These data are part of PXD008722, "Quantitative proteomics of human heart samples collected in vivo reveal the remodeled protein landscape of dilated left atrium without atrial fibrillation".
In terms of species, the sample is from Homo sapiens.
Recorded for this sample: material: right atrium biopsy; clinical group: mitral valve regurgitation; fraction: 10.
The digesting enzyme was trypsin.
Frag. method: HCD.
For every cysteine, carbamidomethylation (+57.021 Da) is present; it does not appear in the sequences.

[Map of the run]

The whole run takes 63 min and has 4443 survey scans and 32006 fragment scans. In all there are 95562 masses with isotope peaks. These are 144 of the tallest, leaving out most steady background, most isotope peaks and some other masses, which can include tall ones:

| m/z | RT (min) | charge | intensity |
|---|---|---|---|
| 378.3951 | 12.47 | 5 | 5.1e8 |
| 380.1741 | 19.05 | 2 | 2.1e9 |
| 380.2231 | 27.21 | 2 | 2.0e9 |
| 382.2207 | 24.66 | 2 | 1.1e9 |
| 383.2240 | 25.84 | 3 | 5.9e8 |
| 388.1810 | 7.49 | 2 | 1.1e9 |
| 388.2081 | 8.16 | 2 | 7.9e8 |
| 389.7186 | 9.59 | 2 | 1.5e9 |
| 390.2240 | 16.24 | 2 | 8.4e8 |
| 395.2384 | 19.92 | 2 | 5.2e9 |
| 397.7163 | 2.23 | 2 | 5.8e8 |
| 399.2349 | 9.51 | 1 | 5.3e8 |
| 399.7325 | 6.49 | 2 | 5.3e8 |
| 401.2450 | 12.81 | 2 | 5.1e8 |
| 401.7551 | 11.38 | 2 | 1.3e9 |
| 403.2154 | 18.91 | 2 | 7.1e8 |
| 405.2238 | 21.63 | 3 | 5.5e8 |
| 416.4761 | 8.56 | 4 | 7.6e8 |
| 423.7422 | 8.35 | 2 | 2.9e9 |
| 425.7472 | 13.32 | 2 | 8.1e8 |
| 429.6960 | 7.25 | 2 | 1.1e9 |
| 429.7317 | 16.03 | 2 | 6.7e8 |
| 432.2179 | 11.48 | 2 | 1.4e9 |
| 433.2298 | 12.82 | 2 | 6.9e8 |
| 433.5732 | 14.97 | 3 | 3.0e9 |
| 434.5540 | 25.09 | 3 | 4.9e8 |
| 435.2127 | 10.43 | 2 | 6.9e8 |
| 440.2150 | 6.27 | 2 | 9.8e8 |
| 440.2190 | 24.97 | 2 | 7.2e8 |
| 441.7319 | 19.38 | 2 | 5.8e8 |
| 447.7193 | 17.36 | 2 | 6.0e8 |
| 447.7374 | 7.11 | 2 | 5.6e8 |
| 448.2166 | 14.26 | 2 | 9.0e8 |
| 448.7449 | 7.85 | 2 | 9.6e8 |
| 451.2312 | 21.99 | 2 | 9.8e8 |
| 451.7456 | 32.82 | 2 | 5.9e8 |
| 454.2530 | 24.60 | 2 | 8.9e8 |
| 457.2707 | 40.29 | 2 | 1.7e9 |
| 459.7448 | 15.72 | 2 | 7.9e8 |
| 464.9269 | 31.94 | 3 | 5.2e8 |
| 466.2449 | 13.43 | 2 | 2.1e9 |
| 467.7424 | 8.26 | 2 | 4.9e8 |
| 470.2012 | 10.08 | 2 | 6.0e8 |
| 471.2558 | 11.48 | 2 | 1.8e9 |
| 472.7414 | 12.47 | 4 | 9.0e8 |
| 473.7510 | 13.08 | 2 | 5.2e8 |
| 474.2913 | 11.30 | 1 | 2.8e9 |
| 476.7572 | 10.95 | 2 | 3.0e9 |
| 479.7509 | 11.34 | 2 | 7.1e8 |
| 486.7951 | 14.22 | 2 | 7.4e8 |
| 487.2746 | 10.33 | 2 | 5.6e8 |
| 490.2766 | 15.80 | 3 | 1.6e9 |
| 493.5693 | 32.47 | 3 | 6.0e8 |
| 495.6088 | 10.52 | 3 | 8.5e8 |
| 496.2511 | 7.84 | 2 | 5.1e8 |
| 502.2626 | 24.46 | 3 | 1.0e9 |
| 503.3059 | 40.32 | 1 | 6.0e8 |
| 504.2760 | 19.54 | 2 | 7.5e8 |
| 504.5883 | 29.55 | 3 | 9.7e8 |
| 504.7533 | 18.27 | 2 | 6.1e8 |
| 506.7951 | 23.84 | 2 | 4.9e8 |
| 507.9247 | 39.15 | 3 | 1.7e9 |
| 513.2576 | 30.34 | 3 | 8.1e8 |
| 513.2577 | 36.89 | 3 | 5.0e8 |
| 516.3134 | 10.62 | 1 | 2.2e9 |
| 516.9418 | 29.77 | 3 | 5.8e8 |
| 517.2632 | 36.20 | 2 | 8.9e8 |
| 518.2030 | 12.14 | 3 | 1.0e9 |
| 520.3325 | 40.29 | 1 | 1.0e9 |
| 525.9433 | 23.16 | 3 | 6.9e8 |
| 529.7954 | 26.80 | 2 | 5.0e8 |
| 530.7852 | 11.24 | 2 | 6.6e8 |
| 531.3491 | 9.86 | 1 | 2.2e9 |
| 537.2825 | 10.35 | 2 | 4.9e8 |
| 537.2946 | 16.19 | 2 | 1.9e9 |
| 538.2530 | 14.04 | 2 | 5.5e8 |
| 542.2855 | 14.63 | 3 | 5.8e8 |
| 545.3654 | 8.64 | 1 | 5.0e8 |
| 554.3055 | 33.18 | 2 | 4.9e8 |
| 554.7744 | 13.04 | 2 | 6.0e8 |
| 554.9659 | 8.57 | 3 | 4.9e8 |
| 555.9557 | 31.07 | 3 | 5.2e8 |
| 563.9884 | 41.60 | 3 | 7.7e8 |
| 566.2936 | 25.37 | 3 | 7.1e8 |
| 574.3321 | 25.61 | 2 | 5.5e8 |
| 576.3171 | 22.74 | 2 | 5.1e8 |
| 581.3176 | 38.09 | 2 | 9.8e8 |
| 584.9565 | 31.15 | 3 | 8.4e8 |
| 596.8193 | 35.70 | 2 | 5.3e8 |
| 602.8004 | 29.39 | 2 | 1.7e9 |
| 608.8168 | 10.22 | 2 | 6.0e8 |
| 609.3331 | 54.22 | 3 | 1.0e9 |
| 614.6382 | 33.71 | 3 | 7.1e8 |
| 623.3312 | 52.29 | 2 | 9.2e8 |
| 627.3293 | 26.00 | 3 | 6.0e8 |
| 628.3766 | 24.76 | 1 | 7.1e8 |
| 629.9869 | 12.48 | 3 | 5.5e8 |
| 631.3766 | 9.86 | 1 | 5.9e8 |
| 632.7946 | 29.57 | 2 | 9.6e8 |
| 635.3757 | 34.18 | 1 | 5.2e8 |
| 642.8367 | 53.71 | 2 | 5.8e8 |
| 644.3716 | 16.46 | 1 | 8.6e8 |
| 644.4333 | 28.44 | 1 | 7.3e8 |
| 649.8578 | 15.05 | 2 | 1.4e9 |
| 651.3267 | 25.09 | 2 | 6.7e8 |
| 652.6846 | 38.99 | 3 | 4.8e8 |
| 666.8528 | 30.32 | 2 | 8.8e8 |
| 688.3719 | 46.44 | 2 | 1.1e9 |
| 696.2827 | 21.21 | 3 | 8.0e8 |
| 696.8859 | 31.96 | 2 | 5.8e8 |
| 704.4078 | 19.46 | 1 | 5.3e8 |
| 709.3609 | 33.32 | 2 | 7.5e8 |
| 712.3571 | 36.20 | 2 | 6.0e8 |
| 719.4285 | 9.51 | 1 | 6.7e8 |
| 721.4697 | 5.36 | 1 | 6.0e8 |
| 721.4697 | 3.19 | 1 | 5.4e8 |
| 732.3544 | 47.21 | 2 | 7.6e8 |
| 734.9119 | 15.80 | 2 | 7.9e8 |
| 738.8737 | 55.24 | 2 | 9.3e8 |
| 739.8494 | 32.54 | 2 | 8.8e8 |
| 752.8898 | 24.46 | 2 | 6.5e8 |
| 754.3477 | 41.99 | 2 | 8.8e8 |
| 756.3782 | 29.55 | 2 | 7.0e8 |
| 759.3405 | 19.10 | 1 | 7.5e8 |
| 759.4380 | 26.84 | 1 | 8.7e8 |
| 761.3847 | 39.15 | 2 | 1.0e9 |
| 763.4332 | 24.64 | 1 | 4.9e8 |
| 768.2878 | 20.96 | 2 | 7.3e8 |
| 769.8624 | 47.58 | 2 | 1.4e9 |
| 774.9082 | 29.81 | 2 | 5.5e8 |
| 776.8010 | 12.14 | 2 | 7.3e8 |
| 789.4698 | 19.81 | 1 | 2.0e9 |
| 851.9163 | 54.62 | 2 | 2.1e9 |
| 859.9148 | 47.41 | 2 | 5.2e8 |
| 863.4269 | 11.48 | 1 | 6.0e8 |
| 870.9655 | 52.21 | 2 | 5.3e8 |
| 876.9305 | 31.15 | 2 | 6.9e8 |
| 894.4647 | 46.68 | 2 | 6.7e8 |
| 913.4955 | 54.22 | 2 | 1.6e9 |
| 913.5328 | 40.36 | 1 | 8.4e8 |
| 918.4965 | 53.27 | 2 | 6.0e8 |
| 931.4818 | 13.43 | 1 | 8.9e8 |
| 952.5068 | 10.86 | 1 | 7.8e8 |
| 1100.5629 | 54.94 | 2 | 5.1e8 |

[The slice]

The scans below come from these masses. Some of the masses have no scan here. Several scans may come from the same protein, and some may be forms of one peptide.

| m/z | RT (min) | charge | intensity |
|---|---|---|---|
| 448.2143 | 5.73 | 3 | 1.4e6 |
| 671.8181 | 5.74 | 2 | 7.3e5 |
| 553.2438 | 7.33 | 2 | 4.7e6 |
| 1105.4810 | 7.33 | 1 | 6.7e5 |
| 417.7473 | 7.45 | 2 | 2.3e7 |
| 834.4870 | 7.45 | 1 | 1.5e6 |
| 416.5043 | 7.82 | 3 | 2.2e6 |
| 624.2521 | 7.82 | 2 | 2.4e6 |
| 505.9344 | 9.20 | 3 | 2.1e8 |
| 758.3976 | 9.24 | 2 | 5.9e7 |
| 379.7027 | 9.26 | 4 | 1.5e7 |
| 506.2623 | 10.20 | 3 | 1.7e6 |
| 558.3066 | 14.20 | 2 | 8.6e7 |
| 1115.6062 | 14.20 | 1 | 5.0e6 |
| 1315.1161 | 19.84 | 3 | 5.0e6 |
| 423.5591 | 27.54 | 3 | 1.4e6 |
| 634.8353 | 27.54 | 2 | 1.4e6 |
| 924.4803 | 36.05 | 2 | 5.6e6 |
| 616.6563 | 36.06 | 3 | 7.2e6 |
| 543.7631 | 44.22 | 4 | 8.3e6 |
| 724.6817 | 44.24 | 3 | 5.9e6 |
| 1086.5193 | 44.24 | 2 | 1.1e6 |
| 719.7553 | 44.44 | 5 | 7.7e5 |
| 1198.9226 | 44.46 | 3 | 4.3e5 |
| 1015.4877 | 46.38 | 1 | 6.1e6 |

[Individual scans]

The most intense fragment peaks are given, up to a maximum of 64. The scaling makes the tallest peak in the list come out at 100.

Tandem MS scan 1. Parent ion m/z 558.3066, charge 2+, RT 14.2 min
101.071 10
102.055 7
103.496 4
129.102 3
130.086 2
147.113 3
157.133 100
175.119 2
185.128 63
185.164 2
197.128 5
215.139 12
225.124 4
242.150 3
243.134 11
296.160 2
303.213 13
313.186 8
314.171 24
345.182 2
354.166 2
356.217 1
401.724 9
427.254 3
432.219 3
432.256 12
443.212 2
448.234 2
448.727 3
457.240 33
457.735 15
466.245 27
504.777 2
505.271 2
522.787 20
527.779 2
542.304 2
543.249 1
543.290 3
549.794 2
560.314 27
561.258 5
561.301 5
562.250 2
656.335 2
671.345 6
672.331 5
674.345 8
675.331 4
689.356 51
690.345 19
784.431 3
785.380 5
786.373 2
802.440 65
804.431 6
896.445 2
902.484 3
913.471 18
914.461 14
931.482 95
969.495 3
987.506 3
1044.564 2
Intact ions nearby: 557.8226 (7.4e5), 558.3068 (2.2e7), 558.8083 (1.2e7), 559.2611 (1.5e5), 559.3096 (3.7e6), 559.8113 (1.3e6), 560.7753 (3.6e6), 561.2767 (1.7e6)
Peptide matches: {"ALELEQERK": 0.99}
Protein: Moesin (MSN, P26038)
Interpreted peaks: [(147.113, "y1"), (303.213, "y2"), (432.256, "y3"), (560.314, "y4"), (689.356, "y5"), (345.182, "y5++"), (802.440, "y6"), (401.724, "y6++"), (931.482, "y7"), (466.245, "y7++"), (1044.564, "y8"), (522.787, "y8++"), (185.128, "b2"), (314.171, "b3"), (427.254, "b4"), (969.495, "b8"), (129.102, "y1-H2O"), (130.086, "y1-NH3"), (542.304, "y4-H2O"), (543.290, "y4-NH3"), (671.345, "y5-H2O"), (672.331, "y5-NH3"), (784.431, "y6-H2O"), (913.471, "y7-H2O"), (914.461, "y7-NH3"), (457.240, "y7-H2O++"), (457.735, "y7-NH3++"), (296.160, "b3-H2O"), (157.133, "a2"), (549.794, "prec-NH3++"), (215.139, "LE-CO internal"), (225.124, "LE-H2O internal"), (243.134, "LE internal"), (356.217, "LEL internal"), (543.249, "EQER internal"), (101.071, "Imm-Q"), (102.055, "Imm-E")]

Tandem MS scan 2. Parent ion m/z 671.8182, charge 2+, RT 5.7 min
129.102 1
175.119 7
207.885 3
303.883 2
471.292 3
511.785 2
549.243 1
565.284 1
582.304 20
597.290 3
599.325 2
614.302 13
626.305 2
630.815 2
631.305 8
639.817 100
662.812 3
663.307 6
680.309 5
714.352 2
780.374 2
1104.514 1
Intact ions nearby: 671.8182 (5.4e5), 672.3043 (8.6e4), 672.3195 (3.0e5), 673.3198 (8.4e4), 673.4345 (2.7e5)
Peptide matches: {"DVGHRDQM[Oxidation]AAAR": 0.90}
Protein: Catenin alpha-1 (CTNNA1, P35221)
Interpreted peaks: [(175.119, "y1"), (614.302, "y11++"), (565.284, "b5"), (680.309, "b6"), (549.243, "b10++"), (599.325, "y6-CH4SO"), (714.352, "y7-CH4SO"), (582.304, "y11-CH4SO++"), (1104.514, "b11-CH4SO"), (639.817, "prec-CH4SO++"), (662.812, "prec-H2O++"), (663.307, "prec-NH3++")]

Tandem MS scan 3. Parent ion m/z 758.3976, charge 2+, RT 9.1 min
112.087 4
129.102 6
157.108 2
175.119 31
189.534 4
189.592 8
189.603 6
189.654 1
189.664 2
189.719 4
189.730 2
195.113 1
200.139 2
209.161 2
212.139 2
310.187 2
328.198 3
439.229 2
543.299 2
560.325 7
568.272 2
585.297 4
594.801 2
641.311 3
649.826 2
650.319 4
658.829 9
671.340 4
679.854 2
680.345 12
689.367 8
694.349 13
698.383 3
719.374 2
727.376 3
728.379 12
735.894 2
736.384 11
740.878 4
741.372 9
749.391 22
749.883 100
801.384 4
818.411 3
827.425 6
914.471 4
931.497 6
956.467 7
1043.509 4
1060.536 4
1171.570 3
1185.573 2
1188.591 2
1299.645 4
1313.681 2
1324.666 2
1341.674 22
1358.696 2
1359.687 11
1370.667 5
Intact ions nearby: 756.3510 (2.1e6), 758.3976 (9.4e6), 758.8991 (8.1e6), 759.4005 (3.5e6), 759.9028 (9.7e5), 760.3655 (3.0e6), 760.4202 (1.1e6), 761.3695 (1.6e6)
Peptide matches: {"KAQQELEEQTRR": 0.99}
Protein: Moesin (MSN, P26038)
Interpreted peaks: [(175.119, "y1"), (560.325, "y4"), (689.367, "y5"), (818.411, "y6"), (931.497, "y7"), (1060.536, "y8"), (1188.591, "y9"), (594.801, "y9++"), (658.829, "y10++"), (694.349, "y11++"), (200.139, "b2"), (328.198, "b3"), (585.297, "b5"), (698.383, "b6"), (827.425, "b7"), (956.467, "b8"), (1185.573, "b10"), (1341.674, "b11"), (671.340, "b11++"), (157.108, "y1-H2O"), (543.299, "y4-NH3"), (801.384, "y6-NH3"), (914.471, "y7-NH3"), (1043.509, "y8-NH3"), (1171.570, "y9-NH3"), (649.826, "y10-H2O++"), (650.319, "y10-NH3++"), (1370.667, "y11-NH3"), (310.187, "b3-H2O"), (439.229, "b4-NH3"), (568.272, "b5-NH3"), (1313.681, "a11"), (749.391, "prec-H2O++"), (749.883, "prec-NH3++"), (112.087, "Imm-R-NH3")]

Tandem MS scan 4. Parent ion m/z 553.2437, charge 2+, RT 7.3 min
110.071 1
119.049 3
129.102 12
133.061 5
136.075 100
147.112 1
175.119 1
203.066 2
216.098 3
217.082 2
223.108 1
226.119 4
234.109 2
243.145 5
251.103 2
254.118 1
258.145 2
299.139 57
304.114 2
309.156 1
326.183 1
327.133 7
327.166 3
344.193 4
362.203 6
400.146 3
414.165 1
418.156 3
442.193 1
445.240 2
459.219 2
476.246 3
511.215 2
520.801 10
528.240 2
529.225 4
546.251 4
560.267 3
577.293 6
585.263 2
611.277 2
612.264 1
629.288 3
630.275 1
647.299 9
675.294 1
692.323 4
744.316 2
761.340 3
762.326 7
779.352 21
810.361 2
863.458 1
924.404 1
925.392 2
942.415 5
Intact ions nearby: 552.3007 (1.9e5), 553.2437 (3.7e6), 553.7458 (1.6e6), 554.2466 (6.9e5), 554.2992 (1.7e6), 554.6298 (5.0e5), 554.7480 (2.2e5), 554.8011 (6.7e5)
Peptide matches: {"YYSDTNKTN": 0.99}
Protein: Electron transfer flavoprotein regulatory factor 1 (ETFRF1, Q6IPR1)
Interpreted peaks: [(133.061, "y1"), (234.109, "y2"), (362.203, "y3"), (476.246, "y4"), (577.293, "y5"), (692.323, "y6"), (779.352, "y7"), (942.415, "y8"), (327.133, "b2"), (414.165, "b3"), (216.098, "y2-H2O"), (217.082, "y2-NH3"), (344.193, "y3-H2O"), (459.219, "y4-NH3"), (560.267, "y5-NH3"), (675.294, "y6-NH3"), (761.340, "y7-H2O"), (762.326, "y7-NH3"), (924.404, "y8-H2O"), (925.392, "y8-NH3"), (299.139, "a2"), (203.066, "SD internal"), (223.108, "YS-CO internal"), (243.145, "NK internal"), (251.103, "YS internal"), (304.114, "SDT internal"), (418.156, "SDTN internal"), (445.240, "TNKT internal"), (136.075, "Imm-Y")]

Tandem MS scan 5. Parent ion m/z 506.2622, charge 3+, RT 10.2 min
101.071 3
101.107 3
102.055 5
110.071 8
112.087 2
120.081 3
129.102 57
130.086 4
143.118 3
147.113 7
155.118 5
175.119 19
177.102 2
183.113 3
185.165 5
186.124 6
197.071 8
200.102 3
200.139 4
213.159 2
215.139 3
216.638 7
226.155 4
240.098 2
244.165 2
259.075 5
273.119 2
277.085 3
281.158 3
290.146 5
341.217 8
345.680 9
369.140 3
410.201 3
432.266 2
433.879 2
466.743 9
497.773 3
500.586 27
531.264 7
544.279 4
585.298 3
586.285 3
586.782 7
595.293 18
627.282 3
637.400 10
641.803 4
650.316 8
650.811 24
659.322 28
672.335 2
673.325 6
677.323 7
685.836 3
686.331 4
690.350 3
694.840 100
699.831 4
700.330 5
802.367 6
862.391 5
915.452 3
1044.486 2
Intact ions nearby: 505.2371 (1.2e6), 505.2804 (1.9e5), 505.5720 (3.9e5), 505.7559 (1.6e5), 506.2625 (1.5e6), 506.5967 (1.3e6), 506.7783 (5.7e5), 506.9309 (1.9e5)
Relative to scan 3, the neutral mass is about 0.98 Da heavier. Recurring here: that scan's b2, b5 and y1. Shifted by that mass, divided by the ion's charge: that scan's y5 to 690.350, y9++ to 595.293, y10++ to 659.322, y11++ to 694.840.
Peptide matches: {"KAQQELEEQ[Deamidated]TRR": 0.99}
Protein: Moesin (MSN, P26038)
Interpreted peaks: [(175.119, "y1"), (432.266, "y3"), (216.638, "y3++"), (281.158, "y4++"), (690.350, "y5"), (345.680, "y5++"), (410.201, "y6++"), (466.743, "y7++"), (531.264, "y8++"), (595.293, "y9++"), (659.322, "y10++"), (694.840, "y11++"), (200.139, "b2"), (585.298, "b5"), (544.279, "y4-NH3"), (672.335, "y5-H2O"), (673.325, "y5-NH3"), (802.367, "y6-NH3"), (915.452, "y7-NH3"), (1044.486, "y8-NH3"), (586.285, "y9-H2O++"), (586.782, "y9-NH3++"), (650.316, "y10-H2O++"), (650.811, "y10-NH3++"), (685.836, "y11-H2O++"), (686.331, "y11-NH3++"), (183.113, "b2-NH3"), (101.107, "a1"), (500.586, "prec-NH3+++"), (200.102, "AQ internal"), (101.071, "Imm-Q"), (102.055, "Imm-E"), (112.087, "Imm-R-NH3")]

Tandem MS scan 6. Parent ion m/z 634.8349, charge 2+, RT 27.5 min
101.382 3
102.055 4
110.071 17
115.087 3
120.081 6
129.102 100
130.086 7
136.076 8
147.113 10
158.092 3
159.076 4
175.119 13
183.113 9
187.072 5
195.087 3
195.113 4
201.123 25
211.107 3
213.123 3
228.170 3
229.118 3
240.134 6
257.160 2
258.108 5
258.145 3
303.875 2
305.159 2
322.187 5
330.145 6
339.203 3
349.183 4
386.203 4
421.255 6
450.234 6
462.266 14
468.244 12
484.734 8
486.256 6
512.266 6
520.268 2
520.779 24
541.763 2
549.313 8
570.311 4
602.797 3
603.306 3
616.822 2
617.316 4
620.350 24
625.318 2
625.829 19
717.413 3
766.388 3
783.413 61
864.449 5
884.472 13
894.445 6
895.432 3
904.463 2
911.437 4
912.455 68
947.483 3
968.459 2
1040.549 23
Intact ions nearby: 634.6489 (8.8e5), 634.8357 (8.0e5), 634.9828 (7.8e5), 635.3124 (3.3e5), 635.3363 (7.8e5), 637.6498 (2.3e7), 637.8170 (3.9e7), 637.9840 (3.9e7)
Peptide matches: {"EVKEYAQVFR": 0.99}
Protein: Catenin alpha-1 (CTNNA1, P35221) (or a close relative)
Interpreted peaks: [(175.119, "y1"), (322.187, "y2"), (421.255, "y3"), (549.313, "y4"), (620.350, "y5"), (783.413, "y6"), (912.455, "y7"), (1040.549, "y8"), (520.779, "y8++"), (570.311, "y9++"), (229.118, "b2"), (486.256, "b4"), (947.483, "b8"), (158.092, "y1-NH3"), (305.159, "y2-NH3"), (766.388, "y6-NH3"), (894.445, "y7-H2O"), (895.432, "y7-NH3"), (512.266, "y8-NH3++"), (211.107, "b2-H2O"), (339.203, "b3-H2O"), (468.244, "b4-H2O"), (102.055, "a1"), (201.123, "a2"), (625.829, "prec-H2O++"), (228.170, "VK internal"), (240.134, "KE-H2O internal"), (258.145, "KE internal"), (120.081, "Imm-F"), (136.076, "Imm-Y")]

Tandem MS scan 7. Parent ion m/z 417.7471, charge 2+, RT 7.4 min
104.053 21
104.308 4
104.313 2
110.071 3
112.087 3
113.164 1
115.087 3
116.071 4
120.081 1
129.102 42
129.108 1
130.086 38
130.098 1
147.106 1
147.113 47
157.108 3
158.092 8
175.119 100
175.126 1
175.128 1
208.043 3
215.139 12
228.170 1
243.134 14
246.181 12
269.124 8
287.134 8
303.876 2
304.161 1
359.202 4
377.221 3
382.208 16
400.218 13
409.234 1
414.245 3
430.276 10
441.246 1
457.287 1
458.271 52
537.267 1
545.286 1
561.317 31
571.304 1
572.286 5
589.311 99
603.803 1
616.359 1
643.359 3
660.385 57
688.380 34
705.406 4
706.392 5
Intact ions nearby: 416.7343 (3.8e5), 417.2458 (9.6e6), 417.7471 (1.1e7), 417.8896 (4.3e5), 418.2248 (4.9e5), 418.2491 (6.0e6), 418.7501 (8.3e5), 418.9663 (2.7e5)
Peptide matches: {"RTTVMVK": 0.98}
Protein: Alpha-2-macroglobulin (A2M, P01023)
Interpreted peaks: [(147.113, "y1"), (246.181, "y2"), (377.221, "y3"), (359.202, "b3"), (458.271, "b4"), (589.311, "b5"), (688.380, "b6"), (129.102, "y1-H2O"), (130.086, "y1-NH3"), (228.170, "y2-H2O"), (441.246, "b4-NH3"), (571.304, "b5-H2O"), (572.286, "b5-NH3"), (430.276, "a4"), (561.317, "a5"), (660.385, "a6"), (409.234, "prec-NH3++"), (104.053, "Imm-M"), (112.087, "Imm-R-NH3")]

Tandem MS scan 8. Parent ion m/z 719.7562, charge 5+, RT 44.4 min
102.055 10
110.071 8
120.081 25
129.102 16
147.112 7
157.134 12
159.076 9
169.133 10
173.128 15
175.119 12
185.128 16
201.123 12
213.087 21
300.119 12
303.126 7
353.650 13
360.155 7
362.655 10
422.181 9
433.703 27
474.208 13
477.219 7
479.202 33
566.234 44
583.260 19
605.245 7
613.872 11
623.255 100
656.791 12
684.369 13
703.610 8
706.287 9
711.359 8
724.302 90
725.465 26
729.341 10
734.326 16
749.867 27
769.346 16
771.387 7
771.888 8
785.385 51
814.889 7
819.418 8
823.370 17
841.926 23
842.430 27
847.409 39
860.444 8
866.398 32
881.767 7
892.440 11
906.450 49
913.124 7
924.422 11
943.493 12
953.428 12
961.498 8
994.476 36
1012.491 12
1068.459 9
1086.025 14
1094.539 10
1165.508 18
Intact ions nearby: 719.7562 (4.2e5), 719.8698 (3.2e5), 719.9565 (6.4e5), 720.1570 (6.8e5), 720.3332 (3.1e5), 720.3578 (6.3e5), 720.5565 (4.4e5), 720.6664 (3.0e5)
Peptide matches: {"IAEDDGKPRPAFSNALEPDFKATSITVTGSGSCR": 0.99}
Protein: Dystroglycan 1 (DAG1, Q14118)
Interpreted peaks: [(175.119, "y1"), (422.181, "y3"), (479.202, "y4"), (566.234, "y5"), (623.255, "y6"), (724.302, "y7"), (362.655, "y7++"), (823.370, "y8"), (924.422, "y9"), (892.440, "y17++"), (1094.539, "y31+++"), (185.128, "b2"), (729.341, "b7"), (749.867, "b14++"), (785.385, "b15++"), (841.926, "b16++"), (906.450, "b17++"), (1012.491, "b19++"), (1086.025, "b20++"), (605.245, "y6-H2O"), (303.126, "y6-H2O++"), (706.287, "y7-H2O"), (353.650, "y7-H2O++"), (157.134, "a2"), (159.076, "TG internal"), (173.128, "SI-CO internal"), (201.123, "SI internal"), (213.087, "PD internal"), (360.155, "PDF internal"), (102.055, "Imm-E"), (120.081, "Imm-F"), (842.430, "b16++ isotope")]

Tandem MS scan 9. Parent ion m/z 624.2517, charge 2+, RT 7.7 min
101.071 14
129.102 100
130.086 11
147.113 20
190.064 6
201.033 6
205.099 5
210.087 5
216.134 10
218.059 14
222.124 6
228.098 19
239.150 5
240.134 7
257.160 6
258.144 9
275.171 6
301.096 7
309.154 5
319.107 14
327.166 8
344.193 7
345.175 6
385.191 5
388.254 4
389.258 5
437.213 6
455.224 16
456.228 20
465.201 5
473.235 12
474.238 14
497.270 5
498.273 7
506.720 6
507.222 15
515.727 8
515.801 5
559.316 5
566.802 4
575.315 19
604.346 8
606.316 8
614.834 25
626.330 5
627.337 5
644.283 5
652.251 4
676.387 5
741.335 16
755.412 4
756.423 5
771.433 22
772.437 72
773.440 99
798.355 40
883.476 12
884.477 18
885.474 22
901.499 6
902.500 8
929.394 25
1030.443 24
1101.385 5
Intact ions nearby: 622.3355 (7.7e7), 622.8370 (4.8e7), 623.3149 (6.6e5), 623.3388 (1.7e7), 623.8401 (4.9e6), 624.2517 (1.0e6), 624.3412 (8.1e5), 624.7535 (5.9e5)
Peptide matches: {"GCTMGPHCAEK": 0.99}
Protein: Integrin beta-1-binding protein 2 (ITGB1BP2, Q9UKP3)
Interpreted peaks: [(147.113, "y1"), (507.222, "y4"), (644.283, "y5"), (741.335, "y6"), (798.355, "y7"), (929.394, "y8"), (465.201, "y8++"), (1030.443, "y9"), (515.727, "y9++"), (218.059, "b2"), (319.107, "b3"), (1101.385, "b10"), (129.102, "y1-H2O"), (130.086, "y1-NH3"), (258.144, "y2-H2O"), (506.720, "y9-H2O++"), (301.096, "b3-H2O"), (190.064, "a2")]

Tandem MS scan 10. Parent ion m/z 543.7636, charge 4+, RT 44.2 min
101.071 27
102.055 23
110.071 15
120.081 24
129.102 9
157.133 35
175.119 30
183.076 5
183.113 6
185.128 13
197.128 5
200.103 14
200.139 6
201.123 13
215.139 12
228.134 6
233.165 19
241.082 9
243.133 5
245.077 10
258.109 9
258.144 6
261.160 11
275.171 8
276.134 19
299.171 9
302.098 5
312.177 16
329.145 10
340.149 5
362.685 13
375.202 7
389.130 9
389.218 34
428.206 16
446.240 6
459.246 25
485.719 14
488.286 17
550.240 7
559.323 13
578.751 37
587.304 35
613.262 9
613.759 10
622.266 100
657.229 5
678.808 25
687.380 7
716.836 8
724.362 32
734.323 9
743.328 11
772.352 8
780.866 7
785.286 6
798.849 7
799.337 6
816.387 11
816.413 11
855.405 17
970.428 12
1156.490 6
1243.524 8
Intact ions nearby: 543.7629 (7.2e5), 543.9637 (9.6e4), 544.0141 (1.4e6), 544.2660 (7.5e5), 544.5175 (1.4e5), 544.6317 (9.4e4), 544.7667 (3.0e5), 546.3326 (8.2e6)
Peptide matches: {"IFQVAQELSGEDMHQFHR": 0.99}
Protein: Translin-associated protein X (TSNAX, Q99598)
Interpreted peaks: [(175.119, "y1"), (312.177, "y2"), (459.246, "y3"), (587.304, "y4"), (724.362, "y5"), (362.685, "y5++"), (855.405, "y6"), (428.206, "y6++"), (970.428, "y7"), (485.719, "y7++"), (550.240, "y8++"), (1156.490, "y9"), (578.751, "y9++"), (1243.524, "y10"), (622.266, "y10++"), (678.808, "y11++"), (743.328, "y12++"), (261.160, "b2"), (389.218, "b3"), (488.286, "b4"), (559.323, "b5"), (687.380, "b6"), (613.262, "y10-H2O++"), (613.759, "y10-NH3++"), (734.323, "y12-H2O++"), (798.849, "y13-NH3++"), (233.165, "a2"), (183.113, "LS-H2O internal"), (200.103, "AQ internal"), (200.139, "QV-CO internal"), (201.123, "LS internal"), (215.139, "EL-CO internal"), (228.134, "QV internal"), (243.133, "EL internal"), (245.077, "ED internal"), (258.109, "QE internal"), (258.144, "LSG internal"), (276.134, "FQ internal"), (299.171, "QVA internal"), (302.098, "GED internal"), (329.145, "AQE internal"), (375.202, "FQV internal"), (389.130, "SGED internal"), (446.240, "FQVA internal"), (101.071, "Imm-Q"), (102.055, "Imm-E"), (110.071, "Imm-H"), (120.081, "Imm-F")]

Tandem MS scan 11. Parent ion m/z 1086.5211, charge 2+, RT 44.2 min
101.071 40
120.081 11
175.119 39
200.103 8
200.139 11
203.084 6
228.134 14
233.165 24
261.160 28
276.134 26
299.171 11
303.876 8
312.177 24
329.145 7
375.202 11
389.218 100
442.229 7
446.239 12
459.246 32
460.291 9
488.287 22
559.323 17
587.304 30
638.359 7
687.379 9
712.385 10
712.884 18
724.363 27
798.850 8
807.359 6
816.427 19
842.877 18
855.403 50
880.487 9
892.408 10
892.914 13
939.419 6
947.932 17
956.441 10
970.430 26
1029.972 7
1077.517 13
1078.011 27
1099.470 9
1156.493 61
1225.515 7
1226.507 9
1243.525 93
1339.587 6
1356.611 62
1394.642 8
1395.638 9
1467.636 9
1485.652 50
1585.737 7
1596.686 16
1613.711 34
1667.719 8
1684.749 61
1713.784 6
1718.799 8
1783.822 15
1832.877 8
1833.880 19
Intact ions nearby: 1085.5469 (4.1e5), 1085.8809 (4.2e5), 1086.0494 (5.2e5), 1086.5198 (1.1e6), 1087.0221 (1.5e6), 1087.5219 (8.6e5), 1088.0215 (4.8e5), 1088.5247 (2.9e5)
The same neutral mass as scan 10, in a different charge state and at about the same time. Shared peaks include that scan's y2, y3, y4, y5, y6, y7, y9 and y10.
Peptide matches: {"IFQVAQELSGEDMHQFHR": 0.99}
Protein: Translin-associated protein X (TSNAX, Q99598)
Interpreted peaks: [(175.119, "y1"), (312.177, "y2"), (459.246, "y3"), (587.304, "y4"), (724.363, "y5"), (855.403, "y6"), (970.430, "y7"), (1099.470, "y8"), (1156.493, "y9"), (1243.525, "y10"), (1356.611, "y11"), (1485.652, "y12"), (1613.711, "y13"), (807.359, "y13++"), (1684.749, "y14"), (842.877, "y14++"), (1783.822, "y15"), (892.408, "y15++"), (956.441, "y16++"), (1029.972, "y17++"), (261.160, "b2"), (389.218, "b3"), (488.287, "b4"), (559.323, "b5"), (687.379, "b6"), (816.427, "b7"), (1585.737, "b14"), (1713.784, "b15"), (1225.515, "y10-H2O"), (1226.507, "y10-NH3"), (1339.587, "y11-NH3"), (1467.636, "y12-H2O"), (1596.686, "y13-NH3"), (798.850, "y13-NH3++"), (1667.719, "y14-NH3"), (947.932, "y16-NH3++"), (233.165, "a2"), (460.291, "a4"), (1077.517, "prec-H2O++"), (1078.011, "prec-NH3++"), (200.103, "AQ internal"), (200.139, "QV-CO internal"), (228.134, "QV internal"), (276.134, "FQ internal"), (299.171, "QVA internal"), (329.145, "AQE internal"), (375.202, "FQV internal"), (442.229, "AQEL internal"), (446.239, "FQVA internal"), (101.071, "Imm-Q"), (120.081, "Imm-F"), (892.914, "y15++ isotope")]

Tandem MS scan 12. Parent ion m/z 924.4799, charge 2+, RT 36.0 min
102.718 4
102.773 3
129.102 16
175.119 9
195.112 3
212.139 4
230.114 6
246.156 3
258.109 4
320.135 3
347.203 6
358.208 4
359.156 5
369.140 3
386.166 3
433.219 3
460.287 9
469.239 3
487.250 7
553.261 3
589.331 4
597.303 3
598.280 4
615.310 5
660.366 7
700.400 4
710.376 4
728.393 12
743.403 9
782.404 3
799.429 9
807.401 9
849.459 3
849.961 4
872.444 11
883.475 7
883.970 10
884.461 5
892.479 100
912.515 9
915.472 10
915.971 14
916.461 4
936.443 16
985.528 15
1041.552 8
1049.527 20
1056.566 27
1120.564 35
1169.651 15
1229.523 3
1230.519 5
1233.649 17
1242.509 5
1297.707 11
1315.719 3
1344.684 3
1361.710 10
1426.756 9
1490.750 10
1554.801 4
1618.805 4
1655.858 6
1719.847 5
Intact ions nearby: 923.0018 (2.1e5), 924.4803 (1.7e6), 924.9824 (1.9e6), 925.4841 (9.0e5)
Peptide matches: {"KTQEQLALEM[Oxidation]AELTAR": 0.99}
Protein: Moesin (MSN, P26038)
Interpreted peaks: [(175.119, "y1"), (246.156, "y2"), (347.203, "y3"), (460.287, "y4"), (589.331, "y5"), (660.366, "y6"), (807.401, "y7"), (936.443, "y8"), (1049.527, "y9"), (1120.564, "y10"), (1233.649, "y11"), (1361.710, "y12"), (1490.750, "y13"), (1618.805, "y14"), (1719.847, "y15"), (358.208, "b3"), (487.250, "b4"), (615.310, "b5"), (728.393, "b6"), (799.429, "b7"), (912.515, "b8"), (1041.552, "b9"), (743.403, "y7-CH4SO"), (872.444, "y8-CH4SO"), (985.528, "y9-CH4SO"), (1056.566, "y10-CH4SO"), (1169.651, "y11-CH4SO"), (1297.707, "y12-CH4SO"), (1344.684, "y12-NH3"), (1426.756, "y13-CH4SO"), (1554.801, "y14-CH4SO"), (1655.858, "y15-CH4SO"), (212.139, "b2-H2O"), (469.239, "b4-H2O"), (597.303, "b5-H2O"), (598.280, "b5-NH3"), (710.376, "b6-H2O"), (782.404, "b7-NH3"), (700.400, "a6"), (892.479, "prec-CH4SO++"), (915.472, "prec-H2O++"), (915.971, "prec-NH3++"), (230.114, "TQ internal"), (258.109, "QE internal"), (359.156, "TQE internal"), (386.166, "QEQ internal")]

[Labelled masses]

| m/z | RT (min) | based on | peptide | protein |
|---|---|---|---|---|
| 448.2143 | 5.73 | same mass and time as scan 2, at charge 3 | DVGHRDQM[Oxidation]AAAR | CTNNA1 |
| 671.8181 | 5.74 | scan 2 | DVGHRDQM[Oxidation]AAAR | CTNNA1 |
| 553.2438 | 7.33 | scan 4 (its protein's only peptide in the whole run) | YYSDTNKTN | ETFRF1 (rests on one peptide) |
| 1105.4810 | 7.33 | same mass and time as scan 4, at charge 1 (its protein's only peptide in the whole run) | YYSDTNKTN | ETFRF1 (rests on one peptide) |
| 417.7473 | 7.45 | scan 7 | RTTVMVK | A2M |
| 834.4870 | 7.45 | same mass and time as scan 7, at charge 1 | RTTVMVK | A2M |
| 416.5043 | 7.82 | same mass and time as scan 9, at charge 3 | GCTMGPHCAEK | ITGB1BP2 |
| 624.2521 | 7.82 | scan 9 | GCTMGPHCAEK | ITGB1BP2 |
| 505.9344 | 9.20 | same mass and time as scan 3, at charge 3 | KAQQELEEQTRR | MSN |
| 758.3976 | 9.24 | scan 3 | KAQQELEEQTRR | MSN |
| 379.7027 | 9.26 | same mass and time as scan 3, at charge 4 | KAQQELEEQTRR | MSN |
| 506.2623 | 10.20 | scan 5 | KAQQELEEQ[Deamidated]TRR | MSN |
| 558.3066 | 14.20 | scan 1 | ALELEQERK | MSN |
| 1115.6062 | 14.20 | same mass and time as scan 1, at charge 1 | ALELEQERK | MSN |
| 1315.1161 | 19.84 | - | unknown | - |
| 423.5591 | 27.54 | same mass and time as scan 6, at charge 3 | EVKEYAQVFR | CTNNA1 (or a close relative) |
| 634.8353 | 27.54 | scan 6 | EVKEYAQVFR | CTNNA1 (or a close relative) |
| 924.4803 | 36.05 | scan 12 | KTQEQLALEM[Oxidation]AELTAR | MSN |
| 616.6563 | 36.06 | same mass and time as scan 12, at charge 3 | KTQEQLALEM[Oxidation]AELTAR | MSN |
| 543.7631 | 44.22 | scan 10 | IFQVAQELSGEDMHQFHR | TSNAX |
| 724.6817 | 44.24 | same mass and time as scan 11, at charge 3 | IFQVAQELSGEDMHQFHR | TSNAX |
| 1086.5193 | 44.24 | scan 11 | IFQVAQELSGEDMHQFHR | TSNAX |
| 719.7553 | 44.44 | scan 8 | IAEDDGKPRPAFSNALEPDFKATSITVTGSGSCR | DAG1 |
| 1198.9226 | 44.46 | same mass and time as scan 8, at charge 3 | IAEDDGKPRPAFSNALEPDFKATSITVTGSGSCR | DAG1 |
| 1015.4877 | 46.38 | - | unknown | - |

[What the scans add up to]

- Scans 1, 3, 5 and 12: 3 peptides of Moesin (MSN, P26038). These scans cover residues 360-380 and 412-427 of its 577 residues.
- Scans 2 and 6: 2 peptides of Catenin alpha-1 (CTNNA1, P35221). These scans cover residues 200-211 and 415-424 of its 906 residues. 1 of the peptides could also come from a close relative.